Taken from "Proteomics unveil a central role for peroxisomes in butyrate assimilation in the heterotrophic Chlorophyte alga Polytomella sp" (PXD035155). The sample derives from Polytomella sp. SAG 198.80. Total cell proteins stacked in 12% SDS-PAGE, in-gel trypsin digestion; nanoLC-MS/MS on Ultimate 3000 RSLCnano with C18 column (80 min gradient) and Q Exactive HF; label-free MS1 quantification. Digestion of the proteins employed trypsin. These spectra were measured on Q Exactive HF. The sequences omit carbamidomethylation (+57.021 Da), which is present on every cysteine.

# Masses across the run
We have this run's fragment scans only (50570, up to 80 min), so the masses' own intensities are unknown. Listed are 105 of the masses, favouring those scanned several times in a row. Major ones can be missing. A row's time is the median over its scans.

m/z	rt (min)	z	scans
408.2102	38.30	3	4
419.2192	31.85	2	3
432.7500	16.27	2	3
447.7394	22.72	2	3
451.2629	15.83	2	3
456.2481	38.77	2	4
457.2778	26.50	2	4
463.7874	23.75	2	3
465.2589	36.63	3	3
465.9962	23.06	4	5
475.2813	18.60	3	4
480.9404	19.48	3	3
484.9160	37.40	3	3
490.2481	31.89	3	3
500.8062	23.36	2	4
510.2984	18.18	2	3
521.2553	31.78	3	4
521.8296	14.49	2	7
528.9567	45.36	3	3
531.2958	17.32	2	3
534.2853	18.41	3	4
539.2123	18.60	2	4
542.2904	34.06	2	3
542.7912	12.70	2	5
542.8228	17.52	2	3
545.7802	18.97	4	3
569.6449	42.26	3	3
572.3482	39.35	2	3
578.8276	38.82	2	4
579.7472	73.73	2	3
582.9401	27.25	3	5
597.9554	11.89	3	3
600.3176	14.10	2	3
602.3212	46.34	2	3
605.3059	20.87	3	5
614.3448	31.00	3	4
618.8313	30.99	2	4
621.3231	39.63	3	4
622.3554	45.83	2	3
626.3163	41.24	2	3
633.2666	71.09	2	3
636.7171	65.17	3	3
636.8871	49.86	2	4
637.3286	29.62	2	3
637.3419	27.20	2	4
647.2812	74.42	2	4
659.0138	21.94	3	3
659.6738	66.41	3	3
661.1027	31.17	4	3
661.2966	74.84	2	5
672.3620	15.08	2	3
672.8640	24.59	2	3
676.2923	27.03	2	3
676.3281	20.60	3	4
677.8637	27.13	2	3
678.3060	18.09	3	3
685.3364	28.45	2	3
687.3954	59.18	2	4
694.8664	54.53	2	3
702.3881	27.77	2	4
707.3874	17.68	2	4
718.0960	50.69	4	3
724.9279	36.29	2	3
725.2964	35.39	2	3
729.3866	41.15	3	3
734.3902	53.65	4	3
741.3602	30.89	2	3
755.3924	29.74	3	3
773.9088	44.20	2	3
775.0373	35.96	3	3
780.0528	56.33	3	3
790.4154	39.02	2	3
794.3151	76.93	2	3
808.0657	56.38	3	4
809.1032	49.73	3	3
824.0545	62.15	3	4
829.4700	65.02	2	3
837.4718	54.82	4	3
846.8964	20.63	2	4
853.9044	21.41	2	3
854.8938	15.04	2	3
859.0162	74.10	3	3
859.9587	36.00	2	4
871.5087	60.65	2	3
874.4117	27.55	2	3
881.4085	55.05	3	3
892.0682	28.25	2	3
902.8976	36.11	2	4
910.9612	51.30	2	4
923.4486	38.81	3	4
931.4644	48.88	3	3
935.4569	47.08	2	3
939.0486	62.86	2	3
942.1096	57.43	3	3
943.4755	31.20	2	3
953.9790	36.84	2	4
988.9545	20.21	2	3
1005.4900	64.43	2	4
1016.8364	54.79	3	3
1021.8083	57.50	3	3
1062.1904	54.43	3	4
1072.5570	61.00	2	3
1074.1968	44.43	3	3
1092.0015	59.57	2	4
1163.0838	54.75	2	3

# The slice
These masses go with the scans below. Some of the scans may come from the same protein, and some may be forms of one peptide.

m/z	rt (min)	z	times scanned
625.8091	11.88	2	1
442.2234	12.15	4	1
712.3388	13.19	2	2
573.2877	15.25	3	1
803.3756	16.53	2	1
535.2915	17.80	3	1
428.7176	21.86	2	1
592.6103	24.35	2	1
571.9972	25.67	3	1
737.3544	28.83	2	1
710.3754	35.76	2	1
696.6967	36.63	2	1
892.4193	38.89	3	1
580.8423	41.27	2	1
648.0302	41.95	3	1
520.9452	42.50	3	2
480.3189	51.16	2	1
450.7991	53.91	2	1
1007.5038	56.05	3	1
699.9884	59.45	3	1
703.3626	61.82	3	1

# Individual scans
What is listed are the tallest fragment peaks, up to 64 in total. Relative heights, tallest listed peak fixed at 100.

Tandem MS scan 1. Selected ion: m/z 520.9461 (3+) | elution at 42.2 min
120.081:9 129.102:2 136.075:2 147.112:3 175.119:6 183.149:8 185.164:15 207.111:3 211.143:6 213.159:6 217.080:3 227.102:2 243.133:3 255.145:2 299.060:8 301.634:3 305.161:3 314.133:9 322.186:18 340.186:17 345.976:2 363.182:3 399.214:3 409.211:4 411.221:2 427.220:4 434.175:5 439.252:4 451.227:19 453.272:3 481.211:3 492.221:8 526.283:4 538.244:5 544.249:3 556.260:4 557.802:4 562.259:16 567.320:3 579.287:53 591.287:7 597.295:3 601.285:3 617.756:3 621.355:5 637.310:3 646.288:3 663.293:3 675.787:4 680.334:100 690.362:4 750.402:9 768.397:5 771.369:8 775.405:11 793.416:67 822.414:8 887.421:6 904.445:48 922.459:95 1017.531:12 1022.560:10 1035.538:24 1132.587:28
Assignments: 175.119 is y1 +R; 322.186 is y2 +F; 451.227 is y3 +E; 579.287 is y4 +Q; 680.334 is y5 +T; 793.416 is y6 +L; 922.459 is y7 +E; 1035.538 is y8 +L; 1132.587 is y9 +P; 213.159 is b2 +VI; 526.283 is b5 +SEP; 305.161 is y2-17; 562.259 is y4-17; 775.405 is y6-18; 904.445 is y7-18; 1017.531 is y8-18; 557.802 is y9-18^2; 411.221 is b4-18; 621.355 is b6-18; 750.402 is b7-18; 185.164 is a2; 183.149 is int(PL-28); 211.143 is int(PL); 217.080 is int(SE); 227.102 is int(EP); 243.133 is int(LE); 314.133 is int(SEP); 340.186 is int(EPL); 427.220 is int(ISEP); 453.272 is int(PLEL); 120.081 is immonium F
Putative peptide: VISEPLELTQEFR (prob. 99%)

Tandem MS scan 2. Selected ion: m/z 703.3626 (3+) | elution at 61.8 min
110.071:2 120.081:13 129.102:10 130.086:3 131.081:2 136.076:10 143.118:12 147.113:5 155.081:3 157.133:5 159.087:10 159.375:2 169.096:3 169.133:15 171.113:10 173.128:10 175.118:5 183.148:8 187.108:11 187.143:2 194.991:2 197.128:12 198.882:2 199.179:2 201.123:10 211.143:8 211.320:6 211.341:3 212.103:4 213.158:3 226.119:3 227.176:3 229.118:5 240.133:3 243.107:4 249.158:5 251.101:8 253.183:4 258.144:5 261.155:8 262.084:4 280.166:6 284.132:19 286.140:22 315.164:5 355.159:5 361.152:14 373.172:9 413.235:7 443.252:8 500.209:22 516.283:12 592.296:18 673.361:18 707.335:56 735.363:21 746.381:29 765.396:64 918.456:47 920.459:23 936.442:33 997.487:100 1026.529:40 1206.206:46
Assignments: nothing assigned
Putative peptide: unknown

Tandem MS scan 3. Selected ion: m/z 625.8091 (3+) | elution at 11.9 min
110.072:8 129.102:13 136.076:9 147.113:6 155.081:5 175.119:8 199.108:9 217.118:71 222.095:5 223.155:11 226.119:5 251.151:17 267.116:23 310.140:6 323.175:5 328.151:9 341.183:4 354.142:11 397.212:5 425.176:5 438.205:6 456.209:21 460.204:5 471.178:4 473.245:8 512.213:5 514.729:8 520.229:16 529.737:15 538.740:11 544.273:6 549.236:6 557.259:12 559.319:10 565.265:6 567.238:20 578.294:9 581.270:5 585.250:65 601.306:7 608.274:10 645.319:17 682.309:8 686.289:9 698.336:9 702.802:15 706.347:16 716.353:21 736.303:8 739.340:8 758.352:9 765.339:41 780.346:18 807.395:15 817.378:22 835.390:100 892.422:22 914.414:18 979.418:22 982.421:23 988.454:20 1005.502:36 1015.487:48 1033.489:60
Assignments: nothing assigned
Putative peptide: none found

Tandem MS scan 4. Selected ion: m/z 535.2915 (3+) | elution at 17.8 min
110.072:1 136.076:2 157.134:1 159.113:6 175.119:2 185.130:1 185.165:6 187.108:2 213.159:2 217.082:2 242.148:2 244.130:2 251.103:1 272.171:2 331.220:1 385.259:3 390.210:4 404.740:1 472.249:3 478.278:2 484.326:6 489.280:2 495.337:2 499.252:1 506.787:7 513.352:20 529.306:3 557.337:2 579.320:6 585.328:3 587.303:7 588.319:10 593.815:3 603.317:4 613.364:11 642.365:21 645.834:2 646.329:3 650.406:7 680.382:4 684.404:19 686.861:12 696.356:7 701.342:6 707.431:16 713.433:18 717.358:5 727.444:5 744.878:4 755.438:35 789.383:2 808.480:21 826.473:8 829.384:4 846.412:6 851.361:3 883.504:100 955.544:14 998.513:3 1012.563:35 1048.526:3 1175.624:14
Assignments: 513.352 is y4; 650.406 is y5 +H; 707.431 is y6 +G; 808.480 is y7 +T; 404.740 is y7^2; 955.544 is y8 +F; 478.278 is y8^2; 1012.563 is y9 +G; 506.787 is y9^2; 1175.624 is y10 +Y; 588.319 is y10^2; 645.834 is y11^2 +D; 696.356 is y12^2 +T; 213.159 is b2 +VL; 495.337 is y4-18; 579.320 is y10-18^2; 185.165 is a2; 110.072 is immonium H; 136.076 is immonium Y
Putative peptide: VLTDYGFTGHPLRK (prob. 99%)

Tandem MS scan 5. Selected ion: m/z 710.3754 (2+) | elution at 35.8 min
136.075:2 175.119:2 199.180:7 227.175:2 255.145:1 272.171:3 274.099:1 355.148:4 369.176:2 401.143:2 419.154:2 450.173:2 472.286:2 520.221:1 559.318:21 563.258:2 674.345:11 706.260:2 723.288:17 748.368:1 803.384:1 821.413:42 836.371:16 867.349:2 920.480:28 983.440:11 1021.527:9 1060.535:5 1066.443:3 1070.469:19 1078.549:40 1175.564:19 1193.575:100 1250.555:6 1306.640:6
Assignments: 175.119 is y1 +R; 674.345 is b6; 803.384 is b7 +E; 1060.535 is y9-18
Putative peptide: QVLFGEEGERVR picked at isotope +1 (prob. 15%); else [+42.0106]-GSVISFMRDPLR (prob. 15%)
Another sequence also explains some of the peaks.

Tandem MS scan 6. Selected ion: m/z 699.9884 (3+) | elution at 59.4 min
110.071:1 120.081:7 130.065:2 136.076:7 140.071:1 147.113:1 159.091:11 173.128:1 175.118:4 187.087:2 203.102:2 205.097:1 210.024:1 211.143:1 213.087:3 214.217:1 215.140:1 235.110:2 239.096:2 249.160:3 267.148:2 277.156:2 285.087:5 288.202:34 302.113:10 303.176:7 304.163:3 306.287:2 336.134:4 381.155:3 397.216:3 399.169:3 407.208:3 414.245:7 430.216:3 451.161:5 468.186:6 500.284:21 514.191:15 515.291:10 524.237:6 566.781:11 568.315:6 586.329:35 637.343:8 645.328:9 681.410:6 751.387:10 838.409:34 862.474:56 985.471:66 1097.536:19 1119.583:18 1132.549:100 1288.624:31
Assignments: 175.118 is y1 +R; 288.202 is y2 +L; 500.284 is y4 +PD; 637.343 is y5 +H; 751.387 is y6 +N; 838.409 is y7 +S; 985.471 is y8 +F; 1132.549 is y9 +F; 566.781 is y9^2; 1288.624 is y11 +GV; 213.087 is b2-18; 399.169 is b3-18; 514.191 is b4-18; 203.102 is a2; 205.097 is int(FG); 302.113 is int(WD); 304.163 is int(FGV); 336.134 is int(MFG); 451.161 is int(DMFG); 110.071 is immonium H; 120.081 is immonium F; 159.091 is immonium W
Putative peptide: ETWDMFGVFFSNHPDLR (prob. 99%)

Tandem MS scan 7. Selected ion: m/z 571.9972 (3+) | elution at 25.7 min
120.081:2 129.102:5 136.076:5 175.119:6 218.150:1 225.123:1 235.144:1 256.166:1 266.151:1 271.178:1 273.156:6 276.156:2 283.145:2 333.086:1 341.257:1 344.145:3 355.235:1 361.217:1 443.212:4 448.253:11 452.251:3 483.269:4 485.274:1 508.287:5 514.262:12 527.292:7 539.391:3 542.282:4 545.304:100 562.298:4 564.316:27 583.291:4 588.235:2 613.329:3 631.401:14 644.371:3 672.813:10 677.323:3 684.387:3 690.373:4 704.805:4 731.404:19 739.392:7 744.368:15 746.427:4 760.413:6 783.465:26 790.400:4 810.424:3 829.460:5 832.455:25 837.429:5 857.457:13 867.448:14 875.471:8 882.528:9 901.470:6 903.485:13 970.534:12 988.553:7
Assignments: 175.119 is y1 +R; 361.217 is y3 +VS; 448.253 is y4 +S; 545.304 is y5 +P; 273.156 is y5^2; 644.371 is y6 +V; 731.404 is y7 +S; 832.455 is y8 +T; 341.257 is b3 +IKV; 539.391 is b5 +VV; 783.465 is b7 +DE; 882.528 is b8 +V; 527.292 is y5-18; 344.145 is int(VDE); 443.212 is int(VVDE)
Putative peptide: IKVVVDEVTSVPSVSR (prob. 99%)

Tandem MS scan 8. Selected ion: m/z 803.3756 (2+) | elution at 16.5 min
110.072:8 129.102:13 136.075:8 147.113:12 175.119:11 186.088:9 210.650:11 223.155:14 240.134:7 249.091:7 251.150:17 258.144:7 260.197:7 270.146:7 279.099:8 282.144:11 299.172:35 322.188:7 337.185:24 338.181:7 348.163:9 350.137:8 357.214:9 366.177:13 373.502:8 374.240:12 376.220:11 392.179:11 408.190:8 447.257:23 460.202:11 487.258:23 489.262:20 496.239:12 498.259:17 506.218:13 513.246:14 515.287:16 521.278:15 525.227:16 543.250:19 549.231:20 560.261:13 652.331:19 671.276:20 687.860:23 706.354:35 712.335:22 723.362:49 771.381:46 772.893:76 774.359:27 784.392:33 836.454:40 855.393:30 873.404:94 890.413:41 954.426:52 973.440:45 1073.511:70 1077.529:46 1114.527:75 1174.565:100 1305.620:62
Assignments: 147.113 is y1 +K; 260.197 is y2 +I; 374.240 is y3 +N; 489.262 is y4 +D; 652.331 is y5 +Y; 723.362 is y6 +A; 836.454 is y7 +I; 1114.527 is y9 +DY; 249.091 is b2 +M[+15.9949]T; 954.426 is b8; 129.102 is y1-18; 357.214 is y3-17; 771.381 is precursor-64^2; 350.137 is int(AYD); 392.179 is int(DYI); 460.202 is int(TDKD); 136.075 is immonium Y
Putative peptide: M[+15.9949]TDKDYIAYDNIK (prob. 99%)

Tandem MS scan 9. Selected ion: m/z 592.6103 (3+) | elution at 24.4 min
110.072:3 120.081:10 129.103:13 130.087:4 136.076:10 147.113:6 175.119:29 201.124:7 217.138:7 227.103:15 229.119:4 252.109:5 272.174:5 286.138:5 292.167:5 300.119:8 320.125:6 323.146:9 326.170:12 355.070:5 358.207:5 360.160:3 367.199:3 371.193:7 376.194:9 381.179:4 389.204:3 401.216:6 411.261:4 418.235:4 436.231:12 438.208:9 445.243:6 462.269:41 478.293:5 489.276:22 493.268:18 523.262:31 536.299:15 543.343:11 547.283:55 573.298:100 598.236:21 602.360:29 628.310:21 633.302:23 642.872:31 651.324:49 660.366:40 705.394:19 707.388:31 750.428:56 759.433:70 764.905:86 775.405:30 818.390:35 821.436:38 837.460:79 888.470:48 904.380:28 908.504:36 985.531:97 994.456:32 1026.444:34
Assignments: 175.119 is y1 +R; 436.231 is y4 +GFG; 523.262 is y5 +S; 651.324 is y6 +Q; 326.170 is y6^2; 994.456 is y9 +DEV; 438.208 is b5; 598.236 is b6 +C; 1026.444 is b10; 633.302 is y6-18; 110.072 is immonium H; 120.081 is immonium F
Putative peptide: SHGGVCIADEVQSGFGR (prob. 99%)
Likely interfering peptide: VVPEVIGVTDR/2 at m/z 592.34, with 547.283 is y5; 660.366 is y6; 759.433 is y7; 985.531 is y9

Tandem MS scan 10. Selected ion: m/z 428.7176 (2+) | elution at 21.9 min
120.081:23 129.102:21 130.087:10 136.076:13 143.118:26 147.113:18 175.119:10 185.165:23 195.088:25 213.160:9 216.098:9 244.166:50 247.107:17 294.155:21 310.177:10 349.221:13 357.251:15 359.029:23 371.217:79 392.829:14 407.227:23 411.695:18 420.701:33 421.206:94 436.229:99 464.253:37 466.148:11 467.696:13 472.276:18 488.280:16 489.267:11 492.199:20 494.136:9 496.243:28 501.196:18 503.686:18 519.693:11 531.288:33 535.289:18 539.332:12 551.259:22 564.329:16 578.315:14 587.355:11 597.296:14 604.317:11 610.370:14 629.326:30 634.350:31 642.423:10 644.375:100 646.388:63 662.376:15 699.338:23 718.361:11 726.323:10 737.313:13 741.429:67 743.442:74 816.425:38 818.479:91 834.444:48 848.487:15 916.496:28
Assignments: nothing assigned
Putative peptide: no peptide assigned

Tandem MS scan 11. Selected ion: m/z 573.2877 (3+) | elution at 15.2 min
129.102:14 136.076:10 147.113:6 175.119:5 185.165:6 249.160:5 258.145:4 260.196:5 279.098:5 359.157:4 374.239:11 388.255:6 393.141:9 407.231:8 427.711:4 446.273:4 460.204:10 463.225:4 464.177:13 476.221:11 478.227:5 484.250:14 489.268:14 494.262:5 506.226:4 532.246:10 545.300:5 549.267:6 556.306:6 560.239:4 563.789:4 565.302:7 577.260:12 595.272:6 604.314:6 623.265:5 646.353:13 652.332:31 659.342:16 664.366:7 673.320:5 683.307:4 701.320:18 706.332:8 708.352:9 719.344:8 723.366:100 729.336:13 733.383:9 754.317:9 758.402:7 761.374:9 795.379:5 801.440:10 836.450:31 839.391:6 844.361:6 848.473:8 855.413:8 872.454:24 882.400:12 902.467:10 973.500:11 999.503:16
Relative to scan 8, the neutral mass is about 112.10 Da heavier. Shared peaks include that scan's y1, y2, y3, y4, y5, y6 and y7.
Assignments: 147.113 is y1 +K; 260.196 is y2 +I; 374.239 is y3 +N; 489.268 is y4 +D; 652.332 is y5 +Y; 723.366 is y6 +A; 836.450 is y7 +I; 999.503 is y8 +Y; 795.379 is y13^2; 476.221 is b4; 604.314 is b5 +K; 719.344 is b6 +D; 882.400 is b7 +Y; 129.102 is y1-18; 706.332 is y6-17; 549.267 is y9-17^2; 701.320 is b6-18; 279.098 is int(DY); 359.157 is int(DKD); 393.141 is int(YDN); 460.204 is int(TDKD); 464.177 is int(AYDN); 506.226 is int(YDNI); 136.076 is immonium Y
Putative peptide: KMTDKDYIAYDNIK (prob. 99%)

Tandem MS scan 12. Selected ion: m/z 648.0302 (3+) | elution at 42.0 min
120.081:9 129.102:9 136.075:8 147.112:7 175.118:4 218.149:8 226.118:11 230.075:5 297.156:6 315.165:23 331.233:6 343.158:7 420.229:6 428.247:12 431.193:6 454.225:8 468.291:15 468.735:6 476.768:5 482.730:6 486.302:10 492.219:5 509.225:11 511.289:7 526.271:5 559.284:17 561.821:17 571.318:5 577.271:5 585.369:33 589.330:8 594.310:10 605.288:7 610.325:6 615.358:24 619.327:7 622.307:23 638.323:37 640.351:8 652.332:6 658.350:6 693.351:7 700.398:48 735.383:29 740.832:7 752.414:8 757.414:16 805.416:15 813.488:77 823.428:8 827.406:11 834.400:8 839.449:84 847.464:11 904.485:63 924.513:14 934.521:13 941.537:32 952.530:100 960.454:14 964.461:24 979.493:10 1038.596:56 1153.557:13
Assignments: 175.118 is y1 +R; 486.302 is y4 +ITP; 585.369 is y5 +V; 700.398 is y6 +D; 813.488 is y7 +L; 941.537 is y8 +Q; 1038.596 is y9 +P; 589.330 is b5; 757.414 is b7 +PA; 904.485 is b8 +F; 468.291 is y4-18; 924.513 is y8-17; 511.289 is y9-17^2; 571.318 is b5-18; 431.193 is int(DPAF); 454.225 is int(PQLD); 120.081 is immonium F
Putative peptide: VFVKDPAFPQLDVITPR (prob. 99%)

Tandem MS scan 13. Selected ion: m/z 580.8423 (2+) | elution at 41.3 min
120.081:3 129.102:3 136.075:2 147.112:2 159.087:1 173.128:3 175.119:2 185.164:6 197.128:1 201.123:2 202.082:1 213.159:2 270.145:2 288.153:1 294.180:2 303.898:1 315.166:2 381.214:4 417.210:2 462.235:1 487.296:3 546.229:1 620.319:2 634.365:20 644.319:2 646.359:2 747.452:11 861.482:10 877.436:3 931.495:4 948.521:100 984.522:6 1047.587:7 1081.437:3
Assignments: 175.119 is y1 +R; 487.296 is y4 +QLA; 634.365 is y5 +F; 747.452 is y6 +L; 861.482 is y7 +N; 948.521 is y8 +S; 1047.587 is y9 +V; 213.159 is b2 +LV; 931.495 is y8-17; 185.164 is a2; 202.082 is int(SN); 315.166 is int(SNL); 462.235 is int(SNLF); 120.081 is immonium F
Putative peptide: LVSNLFQLAR (prob. 99%)

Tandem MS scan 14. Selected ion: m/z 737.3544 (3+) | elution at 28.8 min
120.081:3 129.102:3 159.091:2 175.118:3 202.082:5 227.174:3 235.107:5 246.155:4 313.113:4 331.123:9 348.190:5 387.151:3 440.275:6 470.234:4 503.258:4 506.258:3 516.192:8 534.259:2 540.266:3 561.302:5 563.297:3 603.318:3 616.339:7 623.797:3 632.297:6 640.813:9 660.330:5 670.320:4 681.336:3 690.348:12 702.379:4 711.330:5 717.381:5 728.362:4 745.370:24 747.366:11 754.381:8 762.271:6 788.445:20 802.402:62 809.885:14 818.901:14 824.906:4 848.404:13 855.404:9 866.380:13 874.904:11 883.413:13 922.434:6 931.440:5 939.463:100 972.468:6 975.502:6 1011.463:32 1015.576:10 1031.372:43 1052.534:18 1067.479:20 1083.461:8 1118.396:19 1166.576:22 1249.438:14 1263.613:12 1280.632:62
Assignments: 175.118 is y1 +R; 246.155 is y2 +A; 503.258 is y4 +QE; 616.339 is y5 +I; 745.370 is y6 +E; 802.402 is y7 +G; 939.463 is y8 +H; 470.234 is y8^2; 1052.534 is y9 +L; 1166.576 is y10 +N; 1280.632 is y11 +N; 640.813 is y11^2; 690.348 is y12^2 +V; 754.381 is y13^2 +Q; 818.901 is y14^2 +E; 883.413 is y15^2 +E; 202.082 is b2 +NS; 331.123 is b3 +E; 728.362 is y6-17; 922.434 is y8-17; 1263.613 is y11-17; 632.297 is y11-17^2; 681.336 is y12-18^2; 809.885 is y14-18^2; 874.904 is y15-17^2; 931.440 is y16-17^2; 313.113 is b3-18; 387.151 is int(EEQ)
Putative peptide: NSELEEQVNNLHGEIQEAR picked at isotope +1 (prob. 99%)

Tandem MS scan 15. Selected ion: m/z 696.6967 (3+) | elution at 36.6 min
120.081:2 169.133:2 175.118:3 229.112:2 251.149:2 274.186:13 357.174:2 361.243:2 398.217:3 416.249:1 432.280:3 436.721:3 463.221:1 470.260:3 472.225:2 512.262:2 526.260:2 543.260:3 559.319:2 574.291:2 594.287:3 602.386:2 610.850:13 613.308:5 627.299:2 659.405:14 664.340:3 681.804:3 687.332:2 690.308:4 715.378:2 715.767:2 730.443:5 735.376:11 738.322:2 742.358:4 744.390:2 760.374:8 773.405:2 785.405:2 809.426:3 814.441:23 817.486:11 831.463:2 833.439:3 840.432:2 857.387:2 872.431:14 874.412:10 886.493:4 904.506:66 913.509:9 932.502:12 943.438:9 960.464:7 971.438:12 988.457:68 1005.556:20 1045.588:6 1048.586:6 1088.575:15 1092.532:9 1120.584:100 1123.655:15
Assignments: 361.243 is y3 +TLK; 432.280 is y4 +A; 602.386 is y6 +GL; 659.405 is y7 +G; 730.443 is y8 +A; 904.506 is y10 +SS; 251.149 is b2 +LH; 398.217 is b3 +F; 512.262 is b4 +N; 613.308 is b5 +T; 760.374 is b6 +F; 874.412 is b8 +GG; 988.457 is b9 +N; 543.260 is b10^2 +P; 886.493 is y10-18; 742.358 is b6-18; 857.387 is b8-17; 971.438 is b9-17; 627.299 is b12-18^2; 960.464 is a9; 120.081 is immonium F
Putative peptide: LHFNTFGGNPVSSAGGLATLK (prob. 99%)

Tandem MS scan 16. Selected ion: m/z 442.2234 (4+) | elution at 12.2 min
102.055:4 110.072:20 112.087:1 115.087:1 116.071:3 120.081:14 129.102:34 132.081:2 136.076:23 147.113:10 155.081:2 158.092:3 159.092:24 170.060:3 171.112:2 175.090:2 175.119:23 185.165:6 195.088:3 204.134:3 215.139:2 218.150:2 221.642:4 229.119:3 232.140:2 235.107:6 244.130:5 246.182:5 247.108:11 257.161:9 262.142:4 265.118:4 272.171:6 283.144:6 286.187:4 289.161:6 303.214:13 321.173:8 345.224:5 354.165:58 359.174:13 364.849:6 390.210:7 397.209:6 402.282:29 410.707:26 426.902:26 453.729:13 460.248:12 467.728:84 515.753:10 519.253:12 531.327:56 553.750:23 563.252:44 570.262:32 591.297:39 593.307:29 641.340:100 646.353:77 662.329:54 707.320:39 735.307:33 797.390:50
Assignments: 175.119 is y1 +R; 303.214 is y2 +K; 402.282 is y3 +V; 531.327 is y4 +E; 646.353 is y5 +D; 195.088 is b2 +HG; 707.320 is b7; 354.165 is b7^2; 410.707 is b8^2 +L; 467.728 is b9^2 +N; 158.092 is y1-17; 286.187 is y2-17; 257.161 is y4-18^2; 244.130 is b5-18^2; 229.119 is int(DL); 102.055 is immonium E; 110.072 is immonium H; 112.087 is immonium R-17; 159.092 is immonium W
Putative peptide: HGGRPSDLNWDEVKR (prob. 99%)

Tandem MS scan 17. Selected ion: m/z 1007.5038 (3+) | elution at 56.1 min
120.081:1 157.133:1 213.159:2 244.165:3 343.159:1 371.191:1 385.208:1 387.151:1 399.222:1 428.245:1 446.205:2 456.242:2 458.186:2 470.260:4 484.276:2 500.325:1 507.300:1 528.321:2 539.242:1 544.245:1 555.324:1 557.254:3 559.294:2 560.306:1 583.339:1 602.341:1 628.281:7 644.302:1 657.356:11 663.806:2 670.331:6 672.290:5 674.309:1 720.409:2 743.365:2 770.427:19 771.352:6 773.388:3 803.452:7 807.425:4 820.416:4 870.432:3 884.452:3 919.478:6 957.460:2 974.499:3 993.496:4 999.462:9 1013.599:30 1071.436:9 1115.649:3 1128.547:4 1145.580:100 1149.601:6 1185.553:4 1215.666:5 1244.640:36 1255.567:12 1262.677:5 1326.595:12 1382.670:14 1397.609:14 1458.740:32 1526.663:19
Assignments: nothing assigned
Putative peptide: none found

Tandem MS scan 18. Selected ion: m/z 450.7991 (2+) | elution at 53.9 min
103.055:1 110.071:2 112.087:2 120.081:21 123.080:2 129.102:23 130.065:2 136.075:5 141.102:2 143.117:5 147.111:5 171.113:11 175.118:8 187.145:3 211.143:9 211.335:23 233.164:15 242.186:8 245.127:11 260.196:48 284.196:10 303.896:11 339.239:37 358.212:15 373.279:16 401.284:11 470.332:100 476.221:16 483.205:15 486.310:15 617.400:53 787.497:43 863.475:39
Assignments: 260.196 is y2 +KI; 373.279 is y3 +L; 470.332 is y4 +P; 617.400 is y5 +F; 171.113 is b2 +LG; 284.196 is b3 +L; 242.186 is y2-18; 143.117 is a2; 211.143 is int(PL); 245.127 is int(FP); 339.239 is int(PLK); 358.212 is int(LFP); 486.310 is int(FPLK); 120.081 is immonium F
Putative peptide: LGLFPLKI (prob. 99%)

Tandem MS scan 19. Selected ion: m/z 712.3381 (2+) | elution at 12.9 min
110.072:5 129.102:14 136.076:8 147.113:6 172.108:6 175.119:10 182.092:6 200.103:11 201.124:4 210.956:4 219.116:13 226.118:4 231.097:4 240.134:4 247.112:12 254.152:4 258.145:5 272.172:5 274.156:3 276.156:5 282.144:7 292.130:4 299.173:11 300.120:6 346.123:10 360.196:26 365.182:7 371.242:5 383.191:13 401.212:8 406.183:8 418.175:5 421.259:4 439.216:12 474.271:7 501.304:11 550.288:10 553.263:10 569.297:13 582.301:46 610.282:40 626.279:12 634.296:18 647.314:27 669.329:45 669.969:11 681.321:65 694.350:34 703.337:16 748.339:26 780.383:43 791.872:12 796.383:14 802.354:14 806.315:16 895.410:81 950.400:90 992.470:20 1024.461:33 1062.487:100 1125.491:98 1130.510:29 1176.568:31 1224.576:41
Assignments: 147.113 is y1 +K; 276.156 is y2 +E; 439.216 is y3 +Y; 553.263 is y4 +N; 610.282 is y5 +G; 681.321 is y6 +A; 780.383 is y7 +V; 895.410 is y8 +D; 1024.461 is y9 +E; 1224.576 is y11 +VT; 200.103 is b2 +QA; 299.173 is b3 +V; 129.102 is y1-18; 258.145 is y2-18; 182.092 is b2-18; 282.144 is b3-17; 383.191 is b4-17; 626.279 is b6-18; 796.383 is b8-18; 1130.510 is b11-18; 172.108 is a2; 703.337 is precursor-18^2; 201.124 is int(VT); 231.097 is int(TE); 346.123 is int(TED); 136.076 is immonium Y
Putative peptide: QAVTEDVAGNYEK (prob. 99%)

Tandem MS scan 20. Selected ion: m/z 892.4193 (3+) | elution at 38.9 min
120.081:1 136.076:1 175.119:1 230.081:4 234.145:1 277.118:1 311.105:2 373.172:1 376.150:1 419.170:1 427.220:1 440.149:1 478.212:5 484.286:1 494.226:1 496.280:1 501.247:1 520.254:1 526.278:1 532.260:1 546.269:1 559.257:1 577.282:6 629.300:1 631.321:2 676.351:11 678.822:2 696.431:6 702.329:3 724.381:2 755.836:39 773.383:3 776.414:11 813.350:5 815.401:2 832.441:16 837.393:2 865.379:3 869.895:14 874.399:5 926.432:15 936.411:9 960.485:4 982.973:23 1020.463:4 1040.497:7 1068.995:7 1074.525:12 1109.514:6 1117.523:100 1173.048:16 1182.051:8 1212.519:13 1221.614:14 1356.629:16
Assignments: 234.145 is y2 +SK; 478.212 is y4 +DE; 577.282 is y5 +V; 676.351 is y6 +V; 832.441 is y8 +GV; 960.485 is y9 +Q; 1074.525 is y10 +N; 1221.614 is y11 +F; 865.379 is b8; 936.411 is b9 +A; 1212.519 is b11 +FE; 815.401 is y8-17; 120.081 is b3-18^2; 136.076 is immonium Y
Putative peptide: AGKDQSDYAFELEFNQGVVVDESK (prob. 90%)

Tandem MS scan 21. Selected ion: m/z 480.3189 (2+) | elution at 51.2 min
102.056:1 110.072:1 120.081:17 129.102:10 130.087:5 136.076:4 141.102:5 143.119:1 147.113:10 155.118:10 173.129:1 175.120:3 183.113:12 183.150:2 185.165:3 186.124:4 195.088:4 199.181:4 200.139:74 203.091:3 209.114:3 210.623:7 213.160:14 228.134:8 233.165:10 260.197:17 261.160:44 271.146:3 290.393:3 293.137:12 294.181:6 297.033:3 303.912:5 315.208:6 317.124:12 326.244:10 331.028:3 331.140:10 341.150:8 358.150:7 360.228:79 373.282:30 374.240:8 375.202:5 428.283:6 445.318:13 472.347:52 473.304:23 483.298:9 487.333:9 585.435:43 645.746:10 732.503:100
Assignments: 147.113 is y1 +K; 260.197 is y2 +I; 373.282 is y3 +L; 472.347 is y4 +V; 585.435 is y5 +L; 732.503 is y6 +F; 228.134 is b2 +NI; 375.202 is b3 +F; 129.102 is y1-18; 130.087 is y1-17; 200.139 is a2; 185.165 is int(LV-28); 213.160 is int(LV); 233.165 is int(IF-28); 261.160 is int(IF); 326.244 is int(LVL); 360.228 is int(FLV); 120.081 is immonium F
Putative peptide: NIFLVLIK (prob. 99%)

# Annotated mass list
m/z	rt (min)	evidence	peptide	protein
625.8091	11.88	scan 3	unassigned	-
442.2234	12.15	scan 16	HGGRPSDLNWDEVKR	Uncharacterized protein (A0A7S0ULL8)
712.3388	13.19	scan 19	QAVTEDVAGNYEK	vesicle-fusing ATPase (A0A7S0V592)
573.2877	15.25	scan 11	KMTDKDYIAYDNIK	NADH:ubiquinone oxidoreductase 30kDa subunit domain-containing protein (A0A7S0VFV2)
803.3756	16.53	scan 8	M[+15.9949]TDKDYIAYDNIK	NADH:ubiquinone oxidoreductase 30kDa subunit domain-containing protein (A0A7S0VFV2)
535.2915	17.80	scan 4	VLTDYGFTGHPLRK	NADH:ubiquinone oxidoreductase 30kDa subunit domain-containing protein (A0A7S0VFV2)
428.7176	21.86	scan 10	unassigned	-
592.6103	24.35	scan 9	SHGGVCIADEVQSGFGR	alanine--glyoxylate transaminase (A0A6U0TKB8)
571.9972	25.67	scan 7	IKVVVDEVTSVPSVSR	NADH:ubiquinone oxidoreductase 30kDa subunit domain-containing protein (A0A7S0VFV2)
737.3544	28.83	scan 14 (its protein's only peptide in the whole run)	NSELEEQVNNLHGEIQEAR picked at isotope +1	Uncharacterized protein (A0A7S0V225) (rests on one peptide)
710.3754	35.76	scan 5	QVLFGEEGERVR picked at isotope +1 (only a guess)	-
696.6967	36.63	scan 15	LHFNTFGGNPVSSAGGLATLK	alanine--glyoxylate transaminase (A0A6U0TKB8)
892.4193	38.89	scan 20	AGKDQSDYAFELEFNQGVVVDESK	CS domain-containing protein (A0A7S0VIB2)
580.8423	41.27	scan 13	LVSNLFQLAR	vesicle-fusing ATPase (A0A7S0V592)
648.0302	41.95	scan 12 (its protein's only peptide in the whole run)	VFVKDPAFPQLDVITPR	ER membrane protein complex subunit 4 (A0A7S0YL83) (rests on one peptide)
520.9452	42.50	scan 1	VISEPLELTQEFR	NADH:ubiquinone oxidoreductase 30kDa subunit domain-containing protein (A0A7S0VFV2)
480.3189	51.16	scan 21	NIFLVLIK	CS domain-containing protein (A0A7S0VIB2)
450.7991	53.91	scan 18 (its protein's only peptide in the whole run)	LGLFPLKI	CHCH domain-containing protein (A0A7S0US07) (rests on one peptide)
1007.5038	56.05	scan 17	unassigned	-
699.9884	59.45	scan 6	ETWDMFGVFFSNHPDLR	NADH:ubiquinone oxidoreductase 30kDa subunit domain-containing protein (A0A7S0VFV2)
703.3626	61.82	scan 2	unassigned	-

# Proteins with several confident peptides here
- Scans 1, 4, 6, 7, 8 and 11: 6 peptides of NADH:ubiquinone oxidoreductase 30kDa subunit domain-containing protein (PPAR00522_LOCUS17998, A0A7S0VFV2, Polytomella parva). These scans cover residues 37-50, 145-160, 171-187, 189-202 and 221-233 of its 246 residues.
- Scans 9 and 15: 2 peptides of alanine--glyoxylate transaminase (PPAR00522_LOCUS1569, A0A6U0TKB8, Polytomella parva). These scans cover residues 318-334 and 381-401 of its 512 residues.
- Scans 13 and 19: 2 peptides of vesicle-fusing ATPase (PPAR00522_LOCUS14948, A0A7S0V592, Polytomella parva). These scans cover residues 17-29 and 208-217 of its 435 residues.
- Scans 20 and 21: 2 peptides of CS domain-containing protein (PPAR00522_LOCUS16429, A0A7S0VIB2, Polytomella parva). These scans cover residues 43-66 and 73-80 of its 174 residues.